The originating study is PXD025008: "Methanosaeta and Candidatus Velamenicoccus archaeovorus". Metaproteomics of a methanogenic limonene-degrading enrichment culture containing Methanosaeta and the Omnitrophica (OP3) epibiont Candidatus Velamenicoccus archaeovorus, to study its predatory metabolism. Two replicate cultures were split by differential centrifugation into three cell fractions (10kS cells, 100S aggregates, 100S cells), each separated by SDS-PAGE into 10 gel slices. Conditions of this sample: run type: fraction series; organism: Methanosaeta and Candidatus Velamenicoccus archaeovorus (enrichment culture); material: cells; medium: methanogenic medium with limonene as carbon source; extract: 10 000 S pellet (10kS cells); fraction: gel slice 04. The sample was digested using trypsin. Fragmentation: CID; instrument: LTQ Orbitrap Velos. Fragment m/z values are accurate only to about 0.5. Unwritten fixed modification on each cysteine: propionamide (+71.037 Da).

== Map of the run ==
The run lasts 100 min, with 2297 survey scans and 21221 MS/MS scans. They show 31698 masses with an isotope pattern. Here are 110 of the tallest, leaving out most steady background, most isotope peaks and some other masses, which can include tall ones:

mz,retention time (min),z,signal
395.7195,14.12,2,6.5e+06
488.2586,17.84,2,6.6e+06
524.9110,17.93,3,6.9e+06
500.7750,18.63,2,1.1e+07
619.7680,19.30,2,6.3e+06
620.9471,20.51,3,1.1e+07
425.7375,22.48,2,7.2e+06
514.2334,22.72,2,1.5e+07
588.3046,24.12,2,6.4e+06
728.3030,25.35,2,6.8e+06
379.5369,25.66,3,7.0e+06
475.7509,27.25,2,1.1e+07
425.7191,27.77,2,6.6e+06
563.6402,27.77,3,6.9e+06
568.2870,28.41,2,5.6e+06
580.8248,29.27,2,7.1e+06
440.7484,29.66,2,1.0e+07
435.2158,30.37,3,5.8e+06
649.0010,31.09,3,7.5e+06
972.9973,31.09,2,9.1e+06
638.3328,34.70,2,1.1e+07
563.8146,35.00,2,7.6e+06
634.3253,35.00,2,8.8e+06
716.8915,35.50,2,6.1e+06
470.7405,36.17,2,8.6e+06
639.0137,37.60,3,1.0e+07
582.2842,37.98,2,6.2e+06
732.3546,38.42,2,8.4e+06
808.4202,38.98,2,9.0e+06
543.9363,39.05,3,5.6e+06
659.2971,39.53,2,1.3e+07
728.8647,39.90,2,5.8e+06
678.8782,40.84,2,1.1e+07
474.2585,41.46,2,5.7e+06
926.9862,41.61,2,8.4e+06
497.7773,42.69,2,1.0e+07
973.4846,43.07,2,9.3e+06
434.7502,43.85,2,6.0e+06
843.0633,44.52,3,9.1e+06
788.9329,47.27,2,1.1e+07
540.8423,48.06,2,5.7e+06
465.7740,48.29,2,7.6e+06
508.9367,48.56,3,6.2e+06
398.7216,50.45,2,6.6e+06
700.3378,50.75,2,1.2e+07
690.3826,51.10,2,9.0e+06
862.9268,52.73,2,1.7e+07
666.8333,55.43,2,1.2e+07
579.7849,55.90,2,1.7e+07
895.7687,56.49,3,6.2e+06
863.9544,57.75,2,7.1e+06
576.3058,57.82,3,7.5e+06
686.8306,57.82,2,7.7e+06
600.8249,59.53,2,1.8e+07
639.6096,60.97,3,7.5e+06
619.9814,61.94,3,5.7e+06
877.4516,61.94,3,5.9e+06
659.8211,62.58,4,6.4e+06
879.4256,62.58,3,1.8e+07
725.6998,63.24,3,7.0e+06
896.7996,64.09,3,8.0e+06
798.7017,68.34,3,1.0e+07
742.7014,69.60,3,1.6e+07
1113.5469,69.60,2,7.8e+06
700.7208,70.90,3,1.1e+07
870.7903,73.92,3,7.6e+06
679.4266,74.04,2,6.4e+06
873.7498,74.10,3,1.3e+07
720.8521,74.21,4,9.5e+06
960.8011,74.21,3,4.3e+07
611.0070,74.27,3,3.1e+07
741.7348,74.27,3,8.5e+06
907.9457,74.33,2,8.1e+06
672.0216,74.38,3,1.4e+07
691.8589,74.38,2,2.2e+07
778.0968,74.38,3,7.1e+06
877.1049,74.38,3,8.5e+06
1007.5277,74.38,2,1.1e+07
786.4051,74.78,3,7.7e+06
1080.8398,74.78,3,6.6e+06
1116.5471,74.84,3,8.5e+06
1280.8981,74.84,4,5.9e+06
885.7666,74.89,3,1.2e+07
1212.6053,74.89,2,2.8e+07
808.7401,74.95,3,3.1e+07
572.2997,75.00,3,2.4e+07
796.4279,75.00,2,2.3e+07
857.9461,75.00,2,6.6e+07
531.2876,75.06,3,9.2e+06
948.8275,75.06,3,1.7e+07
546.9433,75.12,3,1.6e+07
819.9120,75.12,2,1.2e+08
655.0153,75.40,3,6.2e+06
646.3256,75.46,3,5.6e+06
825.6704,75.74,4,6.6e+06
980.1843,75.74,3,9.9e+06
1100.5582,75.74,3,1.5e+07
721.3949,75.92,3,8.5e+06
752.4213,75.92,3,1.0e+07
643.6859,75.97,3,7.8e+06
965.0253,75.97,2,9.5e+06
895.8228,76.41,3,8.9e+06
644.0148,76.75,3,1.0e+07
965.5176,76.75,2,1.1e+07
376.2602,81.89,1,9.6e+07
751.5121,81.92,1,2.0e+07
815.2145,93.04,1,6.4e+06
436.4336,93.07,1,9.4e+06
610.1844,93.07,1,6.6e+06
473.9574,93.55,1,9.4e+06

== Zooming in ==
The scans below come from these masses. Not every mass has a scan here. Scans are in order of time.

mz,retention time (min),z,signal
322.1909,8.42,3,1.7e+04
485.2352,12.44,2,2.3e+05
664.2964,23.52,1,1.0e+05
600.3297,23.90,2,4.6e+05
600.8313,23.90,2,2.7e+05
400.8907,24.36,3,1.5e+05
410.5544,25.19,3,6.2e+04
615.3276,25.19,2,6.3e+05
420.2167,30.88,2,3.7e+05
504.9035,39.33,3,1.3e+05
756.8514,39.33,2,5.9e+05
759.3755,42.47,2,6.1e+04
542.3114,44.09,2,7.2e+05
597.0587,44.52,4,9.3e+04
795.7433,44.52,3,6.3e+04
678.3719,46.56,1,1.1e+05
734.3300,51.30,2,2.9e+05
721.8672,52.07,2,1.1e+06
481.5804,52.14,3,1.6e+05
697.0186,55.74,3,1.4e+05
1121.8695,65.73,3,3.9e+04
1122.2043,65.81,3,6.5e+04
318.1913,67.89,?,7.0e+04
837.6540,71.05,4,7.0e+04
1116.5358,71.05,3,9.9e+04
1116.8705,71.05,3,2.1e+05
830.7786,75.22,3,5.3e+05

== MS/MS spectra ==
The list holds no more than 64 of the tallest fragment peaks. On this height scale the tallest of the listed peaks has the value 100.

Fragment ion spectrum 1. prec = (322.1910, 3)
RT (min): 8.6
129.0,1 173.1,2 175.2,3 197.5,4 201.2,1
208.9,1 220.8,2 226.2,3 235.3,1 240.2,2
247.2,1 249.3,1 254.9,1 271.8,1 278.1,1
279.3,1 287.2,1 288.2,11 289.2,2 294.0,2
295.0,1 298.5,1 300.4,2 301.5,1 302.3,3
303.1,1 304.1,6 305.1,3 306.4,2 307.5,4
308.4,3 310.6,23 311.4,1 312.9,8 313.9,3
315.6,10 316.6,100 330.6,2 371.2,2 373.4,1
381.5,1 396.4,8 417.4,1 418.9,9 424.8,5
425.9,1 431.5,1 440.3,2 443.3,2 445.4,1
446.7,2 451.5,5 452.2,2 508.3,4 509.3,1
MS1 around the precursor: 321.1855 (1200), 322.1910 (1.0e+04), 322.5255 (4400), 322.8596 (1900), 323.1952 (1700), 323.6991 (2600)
Assigned peaks:
175.2,y1
288.2,y2
451.5,y3
508.3,y4
418.9,y7++
316.6,precursor-H2O+++
509.3,y4 13C
Best match: KKAEGYLR
Est. probability: 98%

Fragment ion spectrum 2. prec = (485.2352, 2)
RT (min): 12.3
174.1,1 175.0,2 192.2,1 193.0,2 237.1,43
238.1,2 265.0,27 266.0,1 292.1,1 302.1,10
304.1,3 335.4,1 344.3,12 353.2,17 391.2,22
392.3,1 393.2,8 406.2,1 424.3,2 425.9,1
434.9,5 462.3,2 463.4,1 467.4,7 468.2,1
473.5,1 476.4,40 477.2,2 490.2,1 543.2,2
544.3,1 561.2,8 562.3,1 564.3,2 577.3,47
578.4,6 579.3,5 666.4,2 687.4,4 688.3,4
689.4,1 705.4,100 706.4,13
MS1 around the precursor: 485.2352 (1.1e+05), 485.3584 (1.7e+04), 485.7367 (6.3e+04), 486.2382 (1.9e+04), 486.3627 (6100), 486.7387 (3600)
Assigned peaks:
304.1,y2
391.2,y3
577.3,y5
705.4,y6
353.2,y6++
434.9,y7++
265.0,b2
393.2,b3
579.3,b5
687.4,y6-H2O
344.3,y6-H2O++
462.3,b4-H2O
561.2,b5-H2O
237.1,a2
476.4,precursor-H2O++
392.3,y3 13C
578.4,y5 13C
706.4,y6 13C
Best match: TYQSVSER
Est. probability: 99%

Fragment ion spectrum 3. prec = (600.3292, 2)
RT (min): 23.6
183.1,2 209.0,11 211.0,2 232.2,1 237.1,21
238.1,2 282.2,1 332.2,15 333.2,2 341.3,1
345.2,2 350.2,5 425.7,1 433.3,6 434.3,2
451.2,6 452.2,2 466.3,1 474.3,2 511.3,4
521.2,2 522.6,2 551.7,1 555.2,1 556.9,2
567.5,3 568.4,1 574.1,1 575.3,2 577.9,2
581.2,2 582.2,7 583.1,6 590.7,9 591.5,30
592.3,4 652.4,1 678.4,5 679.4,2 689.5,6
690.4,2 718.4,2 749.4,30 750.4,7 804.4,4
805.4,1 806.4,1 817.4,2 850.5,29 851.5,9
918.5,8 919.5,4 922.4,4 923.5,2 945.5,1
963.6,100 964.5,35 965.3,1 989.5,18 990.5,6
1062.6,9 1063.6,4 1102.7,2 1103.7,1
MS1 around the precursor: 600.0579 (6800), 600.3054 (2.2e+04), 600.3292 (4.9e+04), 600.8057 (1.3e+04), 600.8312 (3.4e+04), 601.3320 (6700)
Assigned peaks:
466.3,y3
749.4,y6
850.5,y7
963.6,y8
1062.6,y9
237.1,b2
350.2,b3
451.2,b4
332.2,b3-H2O
433.3,b4-H2O
209.0,a2
591.5,precursor-H2O++
452.2,b4 13C
750.4,y6 13C
851.5,y7 13C
964.5,y8 13C
1063.6,y9 13C
Best match: HVITPSVQYR
Est. probability: 99%

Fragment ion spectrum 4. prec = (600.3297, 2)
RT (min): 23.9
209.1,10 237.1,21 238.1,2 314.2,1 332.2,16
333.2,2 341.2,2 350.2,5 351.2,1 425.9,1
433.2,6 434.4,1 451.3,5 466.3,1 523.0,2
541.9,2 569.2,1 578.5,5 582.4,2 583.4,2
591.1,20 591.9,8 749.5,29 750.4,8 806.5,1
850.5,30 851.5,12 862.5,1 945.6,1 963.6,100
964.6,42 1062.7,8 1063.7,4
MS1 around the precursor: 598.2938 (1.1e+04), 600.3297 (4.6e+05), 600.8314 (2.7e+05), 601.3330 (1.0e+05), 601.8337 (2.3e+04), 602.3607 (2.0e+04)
The same precursor as scan 3 and at about the same time. Shared peaks include scan 3's b2, b3, b4, y3, y6, y7, y8 and y9.
Assigned peaks:
466.3,y3
749.5,y6
850.5,y7
963.6,y8
1062.7,y9
237.1,b2
350.2,b3
451.3,b4
862.5,b8
332.2,b3-H2O
433.2,b4-H2O
209.1,a2
591.1,precursor-H2O++
351.2,b3 13C
434.4,b4-H2O 13C
750.4,y6 13C
851.5,y7 13C
964.6,y8 13C
1063.7,y9 13C
Best match: HVITPSVQYR
Est. probability: 99%

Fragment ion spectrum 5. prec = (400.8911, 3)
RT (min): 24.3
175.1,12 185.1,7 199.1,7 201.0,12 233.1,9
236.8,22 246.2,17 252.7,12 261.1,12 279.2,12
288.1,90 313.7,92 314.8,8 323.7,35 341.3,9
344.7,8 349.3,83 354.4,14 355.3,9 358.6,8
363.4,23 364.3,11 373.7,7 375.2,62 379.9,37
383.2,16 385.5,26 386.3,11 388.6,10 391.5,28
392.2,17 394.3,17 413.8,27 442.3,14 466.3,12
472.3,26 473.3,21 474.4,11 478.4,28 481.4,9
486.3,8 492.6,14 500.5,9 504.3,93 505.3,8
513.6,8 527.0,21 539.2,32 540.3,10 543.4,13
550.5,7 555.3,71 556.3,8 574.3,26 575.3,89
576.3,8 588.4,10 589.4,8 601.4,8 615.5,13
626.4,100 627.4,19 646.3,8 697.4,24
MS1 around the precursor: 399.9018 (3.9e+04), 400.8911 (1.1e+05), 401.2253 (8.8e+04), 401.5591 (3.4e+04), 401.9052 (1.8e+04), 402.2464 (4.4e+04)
Assigned peaks:
175.1,y1
246.2,y2
375.2,y3
504.3,y4
575.3,y5
288.1,y5++
646.3,y6
323.7,y6++
442.3,b4
555.3,b5
626.4,b6
313.7,b6++
697.4,b7
349.3,b7++
413.8,b8++
478.4,b9++
486.3,y4-H2O
505.3,y4 13C
556.3,b5 13C
576.3,y5 13C
627.4,b6 13C
Best match: KALELAAEEAR
Est. probability: 99%

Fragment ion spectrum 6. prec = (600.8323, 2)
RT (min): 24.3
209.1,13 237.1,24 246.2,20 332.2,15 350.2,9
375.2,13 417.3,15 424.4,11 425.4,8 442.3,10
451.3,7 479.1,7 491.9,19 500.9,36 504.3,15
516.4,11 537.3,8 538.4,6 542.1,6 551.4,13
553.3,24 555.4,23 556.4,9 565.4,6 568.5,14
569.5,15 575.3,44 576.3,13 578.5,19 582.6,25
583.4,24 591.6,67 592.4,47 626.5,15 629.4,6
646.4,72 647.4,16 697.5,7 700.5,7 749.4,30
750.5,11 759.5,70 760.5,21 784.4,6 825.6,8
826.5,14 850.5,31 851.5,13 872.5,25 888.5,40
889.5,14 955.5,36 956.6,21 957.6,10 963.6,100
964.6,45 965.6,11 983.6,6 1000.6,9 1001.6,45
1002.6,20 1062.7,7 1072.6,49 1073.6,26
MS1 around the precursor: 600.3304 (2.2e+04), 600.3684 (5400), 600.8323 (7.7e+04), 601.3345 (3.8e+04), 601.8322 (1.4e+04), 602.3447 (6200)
Same neutral mass as scan 5, at another charge and at about the same time. Recurring here: scan 5's b5, b6, b7, y2, y3, y4, y5 and y6.
Assigned peaks:
246.2,y2
375.2,y3
504.3,y4
575.3,y5
646.4,y6
759.5,y7
888.5,y8
1001.6,y9
1072.6,y10
442.3,b4
555.4,b5
626.5,b6
697.5,b7
826.5,b8
955.5,b9
629.4,y6-NH3
983.6,y9-H2O
424.4,b4-H2O
537.3,b5-H2O
591.6,precursor-H2O++
556.4,b5 13C
576.3,y5 13C
647.4,y6 13C
760.5,y7 13C
889.5,y8 13C
956.6,b9 13C
1002.6,y9 13C
1073.6,y10 13C
Best match: KALELAAEEAR
Est. probability: 99%

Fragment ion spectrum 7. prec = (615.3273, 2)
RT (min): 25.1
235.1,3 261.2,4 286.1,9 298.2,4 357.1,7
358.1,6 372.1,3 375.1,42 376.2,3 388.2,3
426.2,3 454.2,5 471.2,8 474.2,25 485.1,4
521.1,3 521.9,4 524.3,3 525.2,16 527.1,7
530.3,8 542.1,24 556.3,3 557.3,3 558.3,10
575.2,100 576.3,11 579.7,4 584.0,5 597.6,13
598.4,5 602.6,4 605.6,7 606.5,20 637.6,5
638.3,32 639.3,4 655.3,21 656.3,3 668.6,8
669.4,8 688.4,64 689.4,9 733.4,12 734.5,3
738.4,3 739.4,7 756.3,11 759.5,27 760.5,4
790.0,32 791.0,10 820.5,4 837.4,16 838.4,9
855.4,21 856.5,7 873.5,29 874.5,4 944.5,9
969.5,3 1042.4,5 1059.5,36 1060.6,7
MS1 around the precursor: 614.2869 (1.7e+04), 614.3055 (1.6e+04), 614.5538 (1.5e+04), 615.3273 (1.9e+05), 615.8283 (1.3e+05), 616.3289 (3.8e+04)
Assigned peaks:
261.2,y2
375.1,y3
474.2,y4
575.2,y5
688.4,y6
759.5,y7
873.5,y8
944.5,y9
1059.5,y10
530.3,y10++
286.1,b3
471.2,b5
542.1,b6
655.3,b7
756.3,b8
855.4,b9
969.5,b10
558.3,y5-NH3
1042.4,y10-NH3
454.2,b5-NH3
524.3,b6-H2O
525.2,b6-NH3
638.3,b7-NH3
738.4,b8-H2O
739.4,b8-NH3
837.4,b9-H2O
606.5,precursor-H2O++
376.2,y3 13C
576.3,y5 13C
639.3,b7-NH3 13C
656.3,b7 13C
689.4,y6 13C
760.5,y7 13C
874.5,y8 13C
1060.6,y10 13C
Best match: AVDANAITVNNK
Est. probability: 99%

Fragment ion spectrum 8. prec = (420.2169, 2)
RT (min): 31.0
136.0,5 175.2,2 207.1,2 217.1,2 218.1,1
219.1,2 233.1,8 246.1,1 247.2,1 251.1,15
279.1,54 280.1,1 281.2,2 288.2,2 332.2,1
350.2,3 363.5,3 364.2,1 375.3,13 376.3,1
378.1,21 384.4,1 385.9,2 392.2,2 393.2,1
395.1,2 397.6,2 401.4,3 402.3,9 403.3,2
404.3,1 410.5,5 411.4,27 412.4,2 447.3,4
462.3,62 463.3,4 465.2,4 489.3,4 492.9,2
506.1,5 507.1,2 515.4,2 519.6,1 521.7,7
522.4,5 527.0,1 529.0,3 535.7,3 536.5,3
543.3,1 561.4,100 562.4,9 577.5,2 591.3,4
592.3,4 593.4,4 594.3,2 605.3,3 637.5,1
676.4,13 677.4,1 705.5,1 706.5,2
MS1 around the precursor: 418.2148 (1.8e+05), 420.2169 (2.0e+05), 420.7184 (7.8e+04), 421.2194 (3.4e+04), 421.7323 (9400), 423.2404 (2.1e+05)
Assigned peaks:
288.2,y2
375.3,y3
462.3,y4
561.4,y5
281.2,y5++
676.4,y6
279.1,b2
378.1,b3
465.2,b4
447.3,b4-H2O
251.1,a2
350.2,a3
411.4,precursor-H2O++
376.3,y3 13C
463.3,y4 13C
562.4,y5 13C
677.4,y6 13C
Best match: YDVSSLR
Est. probability: 99%

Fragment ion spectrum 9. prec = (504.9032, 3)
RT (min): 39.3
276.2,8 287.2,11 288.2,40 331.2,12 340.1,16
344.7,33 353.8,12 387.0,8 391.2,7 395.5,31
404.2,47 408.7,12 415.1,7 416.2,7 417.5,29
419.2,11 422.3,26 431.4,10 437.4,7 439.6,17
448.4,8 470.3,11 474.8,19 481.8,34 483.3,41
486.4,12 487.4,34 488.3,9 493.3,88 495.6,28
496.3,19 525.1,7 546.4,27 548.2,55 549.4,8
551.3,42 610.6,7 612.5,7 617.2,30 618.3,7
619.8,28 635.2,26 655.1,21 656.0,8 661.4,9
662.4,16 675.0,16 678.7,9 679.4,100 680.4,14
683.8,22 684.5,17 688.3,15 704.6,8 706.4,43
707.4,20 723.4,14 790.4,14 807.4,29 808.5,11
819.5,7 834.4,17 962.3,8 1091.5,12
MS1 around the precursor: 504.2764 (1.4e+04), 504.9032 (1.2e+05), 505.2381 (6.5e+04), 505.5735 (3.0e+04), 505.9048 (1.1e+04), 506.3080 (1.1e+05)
Assigned peaks:
422.3,y3
551.3,y4
276.2,y4++
679.4,y5
807.4,y6
439.6,y7++
483.3,y8++
419.2,b4
635.2,b6
706.4,b7
353.8,b7++
834.4,b8
962.3,b9
481.8,b9++
1091.5,b10
546.4,b10++
619.8,b11++
683.8,b12++
661.4,y5-H2O
662.4,y5-NH3
790.4,y6-NH3
612.5,y10-H2O++
688.3,b7-H2O
344.7,b7-H2O++
408.7,b8-H2O++
675.0,b12-H2O++
391.2,a4
404.2,y6++ or y3-H2O
548.2,y9++ or b5
680.4,y5 13C
808.5,y6 13C
Best match: VGDFESAQQEFQK
Est. probability: 99%

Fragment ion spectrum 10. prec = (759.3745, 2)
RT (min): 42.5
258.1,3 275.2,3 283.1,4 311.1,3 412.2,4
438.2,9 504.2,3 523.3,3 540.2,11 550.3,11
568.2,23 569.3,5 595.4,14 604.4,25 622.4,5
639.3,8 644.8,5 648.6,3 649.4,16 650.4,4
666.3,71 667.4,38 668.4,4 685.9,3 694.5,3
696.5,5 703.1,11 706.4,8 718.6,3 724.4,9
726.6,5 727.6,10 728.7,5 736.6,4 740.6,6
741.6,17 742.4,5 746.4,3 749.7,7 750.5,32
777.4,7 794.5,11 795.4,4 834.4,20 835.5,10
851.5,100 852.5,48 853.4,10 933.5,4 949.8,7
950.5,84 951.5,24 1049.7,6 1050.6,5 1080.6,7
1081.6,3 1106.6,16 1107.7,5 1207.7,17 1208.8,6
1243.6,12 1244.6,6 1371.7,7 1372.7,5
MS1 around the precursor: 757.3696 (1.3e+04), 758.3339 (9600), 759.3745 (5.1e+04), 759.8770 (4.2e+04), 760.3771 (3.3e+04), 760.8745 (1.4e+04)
Assigned peaks:
275.2,y2
438.2,y3
569.3,y4
666.3,y5
794.5,y6
851.5,y7
950.5,y8
1106.6,y10
1207.7,y11
604.4,y11++
685.9,y12++
311.1,b2
412.2,b3
568.2,b5
724.4,b7
1080.6,b10
1243.6,b11
1371.7,b12
258.1,y2-NH3
777.4,y6-NH3
933.5,y8-NH3
595.4,y11-H2O++
550.3,b5-H2O
649.4,b6-H2O
706.4,b7-H2O
283.1,a2
540.2,a5
834.4,b8-H2O or y7-NH3
750.5,precursor-H2O++
795.4,y6 13C
951.5,y8 13C
1081.6,b10 13C
1107.7,y10 13C
1208.8,y11 13C
1244.6,b11 13C
1372.7,b12 13C
Best match: FYTGVVGQPMYQK
Est. probability: 99%

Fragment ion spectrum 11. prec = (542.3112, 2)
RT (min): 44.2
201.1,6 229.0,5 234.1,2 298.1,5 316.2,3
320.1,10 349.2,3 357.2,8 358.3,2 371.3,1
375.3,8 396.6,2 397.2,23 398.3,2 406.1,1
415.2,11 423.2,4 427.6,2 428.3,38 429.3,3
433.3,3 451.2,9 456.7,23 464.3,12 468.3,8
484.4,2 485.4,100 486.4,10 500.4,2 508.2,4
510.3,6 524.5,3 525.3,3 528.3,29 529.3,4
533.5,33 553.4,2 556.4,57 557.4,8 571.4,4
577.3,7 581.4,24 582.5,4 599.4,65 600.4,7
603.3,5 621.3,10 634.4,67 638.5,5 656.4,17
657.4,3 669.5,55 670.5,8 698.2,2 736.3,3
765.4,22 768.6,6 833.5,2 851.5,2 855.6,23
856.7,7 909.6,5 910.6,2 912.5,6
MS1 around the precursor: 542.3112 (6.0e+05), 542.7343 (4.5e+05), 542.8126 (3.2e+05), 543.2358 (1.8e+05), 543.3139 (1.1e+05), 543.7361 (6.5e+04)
Assigned peaks:
428.3,y4
485.4,y5
556.4,y6
669.5,y7
768.6,y8
855.6,y9
229.0,b2
316.2,b3
415.2,b4
528.3,b5
599.4,b6
656.4,b7
909.6,b10
468.3,y5-NH3
298.1,b3-H2O
397.2,b4-H2O
510.3,b5-H2O
581.4,b6-H2O
638.5,b7-H2O
201.1,a2
500.4,a5
571.4,a6
533.5,precursor-H2O++
398.3,b4-H2O 13C
429.3,y4 13C
486.4,y5 13C
529.3,b5 13C
557.4,y6 13C
582.5,b6-H2O 13C
600.4,b6 13C
657.4,b7 13C
670.5,y7 13C
856.7,y9 13C
910.6,b10 13C
Best match: DISVLAGPGVR
Est. probability: 99%

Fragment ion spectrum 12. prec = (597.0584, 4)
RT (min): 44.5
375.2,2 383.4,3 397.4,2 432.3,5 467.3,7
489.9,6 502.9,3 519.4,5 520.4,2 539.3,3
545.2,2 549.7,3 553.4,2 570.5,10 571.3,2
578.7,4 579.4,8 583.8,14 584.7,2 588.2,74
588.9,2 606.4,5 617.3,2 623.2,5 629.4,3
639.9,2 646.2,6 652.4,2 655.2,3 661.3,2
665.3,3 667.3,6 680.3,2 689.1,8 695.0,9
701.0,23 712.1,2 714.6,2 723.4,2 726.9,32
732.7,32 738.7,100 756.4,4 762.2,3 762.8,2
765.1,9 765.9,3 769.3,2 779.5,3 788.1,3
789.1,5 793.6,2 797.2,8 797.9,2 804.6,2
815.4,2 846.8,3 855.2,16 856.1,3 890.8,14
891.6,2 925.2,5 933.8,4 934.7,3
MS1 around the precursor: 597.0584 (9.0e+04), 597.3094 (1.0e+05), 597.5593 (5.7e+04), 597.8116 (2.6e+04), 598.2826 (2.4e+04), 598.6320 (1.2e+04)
Assigned peaks:
432.3,y4
519.4,y5
606.4,y6
797.2,y15++
701.0,y20+++
738.7,y21+++
793.6,b8
855.2,b16++
570.5,b16+++
890.8,b17++
695.0,y20-H2O+++
520.4,y5 13C
Best match: TALTGHLVFSTLHTNDASSGVTR
Est. probability: 99%

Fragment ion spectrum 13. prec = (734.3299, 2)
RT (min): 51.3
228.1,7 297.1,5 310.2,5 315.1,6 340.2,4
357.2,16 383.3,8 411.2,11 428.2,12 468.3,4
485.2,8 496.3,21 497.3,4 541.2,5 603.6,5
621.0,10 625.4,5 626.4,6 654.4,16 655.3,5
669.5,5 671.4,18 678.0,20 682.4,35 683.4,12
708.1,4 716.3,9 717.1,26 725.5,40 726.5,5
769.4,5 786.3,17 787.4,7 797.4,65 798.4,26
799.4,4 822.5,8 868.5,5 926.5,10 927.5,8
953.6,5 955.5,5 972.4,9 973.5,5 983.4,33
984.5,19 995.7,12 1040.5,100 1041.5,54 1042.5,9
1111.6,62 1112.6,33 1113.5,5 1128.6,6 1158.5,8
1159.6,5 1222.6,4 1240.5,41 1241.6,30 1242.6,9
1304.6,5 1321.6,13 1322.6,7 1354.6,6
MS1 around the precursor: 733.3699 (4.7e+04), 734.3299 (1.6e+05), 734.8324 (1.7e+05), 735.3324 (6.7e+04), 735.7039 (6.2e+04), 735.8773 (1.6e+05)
Assigned peaks:
310.2,y2
496.3,y3
625.4,y4
682.4,y5
797.4,y6
983.4,y7
1040.5,y8
1111.6,y9
1240.5,y10
621.0,y10++
1354.6,y11
678.0,y11++
228.1,b2
357.2,b3
428.2,b4
485.2,b5
671.4,b6
786.3,b7
972.4,b9
1158.5,b10
1321.6,b11
1222.6,y10-H2O
340.2,b3-NH3
411.2,b4-NH3
468.3,b5-NH3
654.4,b6-NH3
769.4,b7-NH3
955.5,b9-NH3
1304.6,b11-NH3
725.5,precursor-H2O++
497.3,y3 13C
655.3,b6-NH3 13C
683.4,y5 13C
787.4,b7 13C
798.4,y6 13C
973.5,b9 13C
984.5,y7 13C
1041.5,y8 13C
1112.6,y9 13C
1159.6,b10 13C
1241.6,y10 13C
1322.6,b11 13C
Best match: INEAGWDGEWYK
Est. probability: 99%

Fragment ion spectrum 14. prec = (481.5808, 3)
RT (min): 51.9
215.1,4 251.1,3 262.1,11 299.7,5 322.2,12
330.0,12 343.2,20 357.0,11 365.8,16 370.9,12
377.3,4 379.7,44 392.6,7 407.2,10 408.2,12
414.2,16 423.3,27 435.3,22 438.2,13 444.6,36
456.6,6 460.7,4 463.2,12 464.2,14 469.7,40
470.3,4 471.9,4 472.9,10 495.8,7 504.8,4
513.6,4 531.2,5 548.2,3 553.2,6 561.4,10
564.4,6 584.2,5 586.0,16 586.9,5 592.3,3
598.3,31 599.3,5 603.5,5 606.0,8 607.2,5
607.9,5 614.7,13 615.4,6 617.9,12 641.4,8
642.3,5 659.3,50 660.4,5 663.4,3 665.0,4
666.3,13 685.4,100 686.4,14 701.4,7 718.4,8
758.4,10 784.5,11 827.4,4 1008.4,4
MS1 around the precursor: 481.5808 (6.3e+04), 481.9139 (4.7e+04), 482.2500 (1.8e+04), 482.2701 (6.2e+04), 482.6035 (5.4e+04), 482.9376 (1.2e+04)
Assigned peaks:
322.2,y2
435.3,y3
598.3,y4
299.7,y4++
685.4,y5
343.2,y5++
784.5,y6
392.6,y6++
564.4,y9++
614.7,y10++
215.1,b2
531.2,b5
659.3,b6
330.0,b6++
758.4,b7
379.7,b7++
423.3,b8++
1008.4,b9
561.4,b10++
370.9,b7-H2O++
827.4,b8-H2O
414.2,b8-H2O++
495.8,b9-H2O++
599.3,y4 13C
660.4,b6 13C
686.4,y5 13C
Best match: VDTTNQVSYLFR
Est. probability: 99%

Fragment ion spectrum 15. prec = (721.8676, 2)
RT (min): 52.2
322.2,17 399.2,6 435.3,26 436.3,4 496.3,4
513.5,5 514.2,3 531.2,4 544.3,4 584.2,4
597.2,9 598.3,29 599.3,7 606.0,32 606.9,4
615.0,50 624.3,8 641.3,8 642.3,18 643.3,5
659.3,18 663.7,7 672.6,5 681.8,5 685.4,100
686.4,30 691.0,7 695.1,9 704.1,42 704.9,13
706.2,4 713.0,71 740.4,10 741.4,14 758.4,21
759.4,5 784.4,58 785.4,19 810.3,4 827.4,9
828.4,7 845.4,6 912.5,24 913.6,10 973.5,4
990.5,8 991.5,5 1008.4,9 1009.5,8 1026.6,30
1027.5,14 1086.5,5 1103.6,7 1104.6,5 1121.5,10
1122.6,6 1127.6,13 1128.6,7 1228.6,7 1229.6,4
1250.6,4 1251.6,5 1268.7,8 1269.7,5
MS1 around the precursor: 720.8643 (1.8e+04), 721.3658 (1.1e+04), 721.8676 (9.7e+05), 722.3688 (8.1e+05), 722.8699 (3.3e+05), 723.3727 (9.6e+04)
Same neutral mass as scan 14, at another charge and at about the same time. The peaks in common include scan 14's b7, b9, y2, y3, y4, y5, y6 and y10++.
Assigned peaks:
322.2,y2
435.3,y3
598.3,y4
685.4,y5
784.4,y6
912.5,y7
1026.6,y8
1127.6,y9
1228.6,y10
615.0,y10++
531.2,b5
659.3,b6
758.4,b7
845.4,b8
1008.4,b9
1121.5,b10
1268.7,b11
606.0,y10-H2O++
399.2,b4-H2O
641.3,b6-H2O
642.3,b6-NH3
740.4,b7-H2O
741.4,b7-NH3
827.4,b8-H2O
990.5,b9-H2O
1103.6,b10-H2O
1250.6,b11-H2O
1251.6,b11-NH3
713.0,precursor-H2O++
436.3,y3 13C
599.3,y4 13C
643.3,b6-NH3 13C
686.4,y5 13C
759.4,b7 13C
785.4,y6 13C
913.6,y7 13C
1027.5,y8 13C
1122.6,b10 13C
1128.6,y9 13C
1229.6,y10 13C
1269.7,b11 13C
Best match: VDTTNQVSYLFR
Est. probability: 99%

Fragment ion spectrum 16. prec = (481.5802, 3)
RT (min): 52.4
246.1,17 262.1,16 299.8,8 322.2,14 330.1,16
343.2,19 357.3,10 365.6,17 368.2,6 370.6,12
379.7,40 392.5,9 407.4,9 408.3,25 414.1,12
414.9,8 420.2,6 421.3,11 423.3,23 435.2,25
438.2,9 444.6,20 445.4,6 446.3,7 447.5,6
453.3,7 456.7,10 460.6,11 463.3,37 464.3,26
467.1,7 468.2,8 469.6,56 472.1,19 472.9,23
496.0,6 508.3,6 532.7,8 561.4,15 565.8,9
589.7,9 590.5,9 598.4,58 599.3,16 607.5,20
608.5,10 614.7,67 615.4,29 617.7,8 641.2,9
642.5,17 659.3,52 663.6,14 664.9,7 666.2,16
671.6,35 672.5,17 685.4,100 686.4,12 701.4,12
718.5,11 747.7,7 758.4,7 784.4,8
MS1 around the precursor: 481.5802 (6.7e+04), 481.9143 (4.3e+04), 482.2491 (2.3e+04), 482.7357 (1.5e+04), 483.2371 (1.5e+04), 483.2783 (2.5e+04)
Same precursor as scan 14 and at about the same time. The peaks in common include that scan's b10++, y2, y3, y4, y4++, y5, y6 and y10++.
Assigned peaks:
322.2,y2
435.2,y3
598.4,y4
299.8,y4++
685.4,y5
784.4,y6
456.7,y7++
614.7,y10++
659.3,b6
330.1,b6++
758.4,b7
379.7,b7++
423.3,b8++
561.4,b10++
599.3,y4 13C
686.4,y5 13C
Best match: VDTTNQVSYLFR
Est. probability: 99%

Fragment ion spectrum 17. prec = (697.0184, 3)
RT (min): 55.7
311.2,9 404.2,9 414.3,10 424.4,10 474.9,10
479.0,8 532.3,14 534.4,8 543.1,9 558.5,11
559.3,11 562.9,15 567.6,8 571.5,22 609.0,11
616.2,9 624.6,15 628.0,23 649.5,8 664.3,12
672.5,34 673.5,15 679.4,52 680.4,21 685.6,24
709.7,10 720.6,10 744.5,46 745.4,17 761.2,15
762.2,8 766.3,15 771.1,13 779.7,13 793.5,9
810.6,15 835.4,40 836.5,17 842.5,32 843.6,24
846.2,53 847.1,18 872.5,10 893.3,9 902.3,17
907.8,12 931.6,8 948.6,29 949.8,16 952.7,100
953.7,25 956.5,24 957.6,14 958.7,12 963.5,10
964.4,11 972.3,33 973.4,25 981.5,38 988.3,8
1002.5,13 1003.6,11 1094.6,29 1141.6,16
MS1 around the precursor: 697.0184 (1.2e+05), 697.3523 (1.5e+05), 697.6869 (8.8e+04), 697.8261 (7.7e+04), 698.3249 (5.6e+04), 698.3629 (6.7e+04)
Assigned peaks:
404.2,y3
532.3,y4
679.4,y5
842.5,y6
956.5,y7
479.0,y7++
543.1,y8++
1141.6,y9
571.5,y9++
628.0,y10++
709.7,y11++
559.3,b5
672.5,b6
835.4,b7
948.6,b8
474.9,b8++
567.6,b10++
624.6,b11++
779.7,b13++
907.8,b15++
972.3,b16++
558.5,b10-H2O++
931.6,y15++ or b8-NH3
673.5,b6 13C
680.4,y5 13C
836.5,b7 13C
949.8,b8 13C
957.6,y7 13C
Best match: KVEAMIYIGQNYFQQEK
Est. probability: 99%

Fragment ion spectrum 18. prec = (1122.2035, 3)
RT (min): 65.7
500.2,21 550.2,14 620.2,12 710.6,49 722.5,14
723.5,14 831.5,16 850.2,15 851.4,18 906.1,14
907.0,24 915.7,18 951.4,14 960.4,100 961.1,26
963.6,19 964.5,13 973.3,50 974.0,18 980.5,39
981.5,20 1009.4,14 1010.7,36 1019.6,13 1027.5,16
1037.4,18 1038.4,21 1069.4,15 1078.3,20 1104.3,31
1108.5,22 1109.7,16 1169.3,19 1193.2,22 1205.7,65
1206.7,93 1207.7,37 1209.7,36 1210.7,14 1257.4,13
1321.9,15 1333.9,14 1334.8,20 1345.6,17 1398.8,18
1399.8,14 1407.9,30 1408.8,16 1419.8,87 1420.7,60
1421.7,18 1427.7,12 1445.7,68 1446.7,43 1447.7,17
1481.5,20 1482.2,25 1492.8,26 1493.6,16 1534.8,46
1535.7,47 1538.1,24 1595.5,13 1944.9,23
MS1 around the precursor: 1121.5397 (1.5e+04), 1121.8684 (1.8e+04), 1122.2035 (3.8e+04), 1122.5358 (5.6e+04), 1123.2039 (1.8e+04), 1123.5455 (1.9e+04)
Assigned peaks:
550.2,y4
722.5,y6
851.4,y7
980.5,y8
1108.5,y9
1209.7,y10
1419.8,y12
710.6,y12++
1534.8,y13
960.4,y17++
1010.7,y18++
1169.3,y21++
1027.5,b10
1445.7,b14
915.7,b18++
1944.9,b19
973.3,b19++
1078.3,b21++
1257.4,b24++
1321.9,b25++
1407.9,b27++
1481.5,b28++
1538.1,b29++
1595.5,b30++
1427.7,b14-H2O
1398.8,b27-H2O++
981.5,y8 13C
1109.7,y9 13C
1210.7,y10 13C
1420.7,y12 13C
1446.7,b14 13C
1535.7,y13 13C
Best match: ISM[Oxidation]GHIATTVSDDTPSSLDPLTQEETAFLDR at M+1
Est. probability: 90%

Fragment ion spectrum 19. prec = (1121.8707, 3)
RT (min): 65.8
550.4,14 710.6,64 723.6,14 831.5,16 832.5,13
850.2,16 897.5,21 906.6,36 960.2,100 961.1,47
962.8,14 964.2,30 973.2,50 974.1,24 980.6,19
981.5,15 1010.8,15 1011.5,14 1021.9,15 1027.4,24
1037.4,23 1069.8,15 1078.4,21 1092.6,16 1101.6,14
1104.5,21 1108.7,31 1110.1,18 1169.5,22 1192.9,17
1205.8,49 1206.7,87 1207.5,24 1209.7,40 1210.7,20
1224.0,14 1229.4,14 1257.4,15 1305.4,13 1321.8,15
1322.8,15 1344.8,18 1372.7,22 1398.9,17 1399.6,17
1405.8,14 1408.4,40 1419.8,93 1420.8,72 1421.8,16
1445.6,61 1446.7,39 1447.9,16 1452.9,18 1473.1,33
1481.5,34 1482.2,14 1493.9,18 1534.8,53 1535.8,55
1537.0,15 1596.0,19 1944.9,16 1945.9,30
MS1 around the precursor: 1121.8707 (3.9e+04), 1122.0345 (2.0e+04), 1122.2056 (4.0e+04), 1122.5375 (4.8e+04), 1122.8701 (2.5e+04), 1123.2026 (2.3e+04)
Assigned peaks:
550.4,y4
980.6,y8
1108.7,y9
1209.7,y10
1322.8,y11
1419.8,y12
710.6,y12++
1534.8,y13
960.2,y17++
1010.8,y18++
1169.5,y21++
1027.4,b10
1344.8,b13
1445.6,b14
723.6,b14++
1944.9,b19
973.2,b19++
1021.9,b20++
1078.4,b21++
1192.9,b23++
1257.4,b24++
1321.8,b25++
1481.5,b28++
850.2,b17-H2O++
906.6,b18-H2O++
964.2,b19-H2O++
1398.9,b27-H2O++
1210.7,y10 13C
1420.8,y12 13C
1446.7,b14 13C
1535.8,y13 13C
Best match: ISM[Oxidation]GHIATTVSDDTPSSLDPLTQEETAFLDR
Est. probability: 90%

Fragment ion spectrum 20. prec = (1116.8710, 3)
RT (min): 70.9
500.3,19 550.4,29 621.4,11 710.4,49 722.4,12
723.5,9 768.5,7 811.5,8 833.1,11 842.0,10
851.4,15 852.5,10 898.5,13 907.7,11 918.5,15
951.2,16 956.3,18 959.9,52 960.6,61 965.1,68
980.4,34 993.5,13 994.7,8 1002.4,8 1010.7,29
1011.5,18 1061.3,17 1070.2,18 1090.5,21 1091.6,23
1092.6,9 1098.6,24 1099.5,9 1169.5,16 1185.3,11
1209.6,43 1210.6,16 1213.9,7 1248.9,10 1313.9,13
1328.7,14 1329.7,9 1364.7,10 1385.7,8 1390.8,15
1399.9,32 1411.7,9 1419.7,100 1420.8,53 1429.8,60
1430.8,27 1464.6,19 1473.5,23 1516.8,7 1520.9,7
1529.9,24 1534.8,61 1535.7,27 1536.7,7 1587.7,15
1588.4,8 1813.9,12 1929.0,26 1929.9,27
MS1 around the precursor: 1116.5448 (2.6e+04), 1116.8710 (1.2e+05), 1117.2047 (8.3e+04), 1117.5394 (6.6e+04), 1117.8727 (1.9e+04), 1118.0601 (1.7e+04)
Assigned peaks:
550.4,y4
621.4,y5
722.4,y6
980.4,y8
1209.6,y10
1419.7,y12
1534.8,y13
959.9,y17++
1010.7,y18++
1169.5,y21++
710.4,b7
811.5,b8
1098.6,b11
1328.7,b13
1429.8,b14
1813.9,b18
907.7,b18++
1929.0,b19
965.1,b19++
1070.2,b21++
1248.9,b24++
1313.9,b25++
1399.9,b27++
1473.5,b28++
1529.9,b29++
1587.7,b30++
1090.5,y9-H2O
1091.6,y9-NH3
1516.8,y13-H2O
951.2,y17-H2O++
993.5,b10-H2O
842.0,b17-H2O++
898.5,b18-H2O++
1061.3,b21-H2O++
1390.8,b27-H2O++
1520.9,b29-H2O++
1411.7,y26++ or b14-H2O
994.7,b10-H2O 13C
1092.6,y9-NH3 13C
1099.5,b11 13C
1210.6,y10 13C
1329.7,b13 13C
1420.8,y12 13C
1430.8,b14 13C
1535.7,y13 13C
1929.9,b19 13C
Best match: ISMGHIATTVSDDTPSSLDPLTQEETAFLDR at M+1
Est. probability: 98%

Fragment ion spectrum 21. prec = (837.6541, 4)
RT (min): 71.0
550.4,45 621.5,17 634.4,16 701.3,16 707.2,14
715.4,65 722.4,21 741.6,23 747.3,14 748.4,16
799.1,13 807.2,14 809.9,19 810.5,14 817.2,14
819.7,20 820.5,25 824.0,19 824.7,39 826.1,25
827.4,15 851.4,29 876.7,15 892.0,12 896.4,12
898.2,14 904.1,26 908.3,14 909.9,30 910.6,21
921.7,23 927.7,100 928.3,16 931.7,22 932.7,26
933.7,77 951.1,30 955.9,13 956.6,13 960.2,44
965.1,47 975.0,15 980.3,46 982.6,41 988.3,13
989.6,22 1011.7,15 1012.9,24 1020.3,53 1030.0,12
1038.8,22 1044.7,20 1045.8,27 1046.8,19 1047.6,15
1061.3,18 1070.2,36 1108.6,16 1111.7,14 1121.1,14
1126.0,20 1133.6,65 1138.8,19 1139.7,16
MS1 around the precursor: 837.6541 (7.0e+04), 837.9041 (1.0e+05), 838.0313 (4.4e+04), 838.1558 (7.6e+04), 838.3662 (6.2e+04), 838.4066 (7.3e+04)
Against scan 19, this peptide measures about 16.00 Da lighter. Shared peaks include that scan's y4, y8, y9 and y17++. Moved by the same mass, divided by the ion's charge: scan 19's b14++ to 715.4, b19++ to 965.1, b21++ to 1070.2.
Assigned peaks:
550.4,y4
621.5,y5
722.4,y6
851.4,y7
980.3,y8
1108.6,y9
824.7,y14++
960.2,y17++
715.4,b14++
965.1,b19++
1070.2,b21++
Best match: ISMGHIATTVSDDTPSSLDPLTQEETAFLDR
Est. probability: 90%

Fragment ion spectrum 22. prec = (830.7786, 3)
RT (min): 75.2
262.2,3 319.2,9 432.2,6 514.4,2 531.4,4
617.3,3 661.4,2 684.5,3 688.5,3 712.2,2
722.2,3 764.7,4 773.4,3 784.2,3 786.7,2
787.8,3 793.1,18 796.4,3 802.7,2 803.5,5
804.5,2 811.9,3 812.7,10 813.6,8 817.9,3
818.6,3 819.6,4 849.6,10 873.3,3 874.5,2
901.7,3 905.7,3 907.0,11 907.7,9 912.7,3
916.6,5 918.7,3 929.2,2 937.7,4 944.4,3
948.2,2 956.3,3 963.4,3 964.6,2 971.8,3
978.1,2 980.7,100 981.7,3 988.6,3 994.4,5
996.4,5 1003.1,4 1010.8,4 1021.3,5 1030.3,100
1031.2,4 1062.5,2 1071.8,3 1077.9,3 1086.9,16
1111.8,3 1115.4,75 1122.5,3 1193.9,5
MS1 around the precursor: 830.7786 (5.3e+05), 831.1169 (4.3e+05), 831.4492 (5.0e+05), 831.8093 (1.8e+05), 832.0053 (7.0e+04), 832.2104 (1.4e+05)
Assigned peaks:
1111.8,y10
764.7,y14++
849.6,y16++
907.0,y17++
980.7,y18++
1030.3,y19++
1086.9,y20++
1115.4,y21++
262.2,b2
319.2,b3
432.2,b4
531.4,b5
963.4,b9
793.1,y15++ or y22+++
964.6,b9 13C
Best match: NFGLVFDIGTTTITGQLVDLTHK
Est. probability: 90%

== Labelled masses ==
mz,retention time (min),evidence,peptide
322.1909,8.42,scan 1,KKAEGYLR
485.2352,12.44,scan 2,TYQSVSER
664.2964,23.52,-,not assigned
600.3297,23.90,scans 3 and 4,HVITPSVQYR
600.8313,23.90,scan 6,KALELAAEEAR
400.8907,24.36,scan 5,KALELAAEEAR
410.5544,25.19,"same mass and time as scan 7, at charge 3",AVDANAITVNNK
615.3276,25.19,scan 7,AVDANAITVNNK
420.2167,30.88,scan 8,YDVSSLR
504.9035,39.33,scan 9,VGDFESAQQEFQK
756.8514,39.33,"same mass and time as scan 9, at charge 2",VGDFESAQQEFQK
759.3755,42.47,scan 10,FYTGVVGQPMYQK
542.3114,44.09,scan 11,DISVLAGPGVR
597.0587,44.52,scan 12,TALTGHLVFSTLHTNDASSGVTR
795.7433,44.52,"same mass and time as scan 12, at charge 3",TALTGHLVFSTLHTNDASSGVTR
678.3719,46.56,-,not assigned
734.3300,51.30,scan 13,INEAGWDGEWYK
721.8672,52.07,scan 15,VDTTNQVSYLFR
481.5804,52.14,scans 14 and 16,VDTTNQVSYLFR
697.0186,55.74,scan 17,KVEAMIYIGQNYFQQEK
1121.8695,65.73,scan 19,ISM[Oxidation]GHIATTVSDDTPSSLDPLTQEETAFLDR
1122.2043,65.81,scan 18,ISM[Oxidation]GHIATTVSDDTPSSLDPLTQEETAFLDR at M+1
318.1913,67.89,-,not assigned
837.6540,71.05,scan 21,ISMGHIATTVSDDTPSSLDPLTQEETAFLDR
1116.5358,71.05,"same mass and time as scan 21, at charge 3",ISMGHIATTVSDDTPSSLDPLTQEETAFLDR
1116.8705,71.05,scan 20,ISMGHIATTVSDDTPSSLDPLTQEETAFLDR at M+1
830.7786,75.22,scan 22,NFGLVFDIGTTTITGQLVDLTHK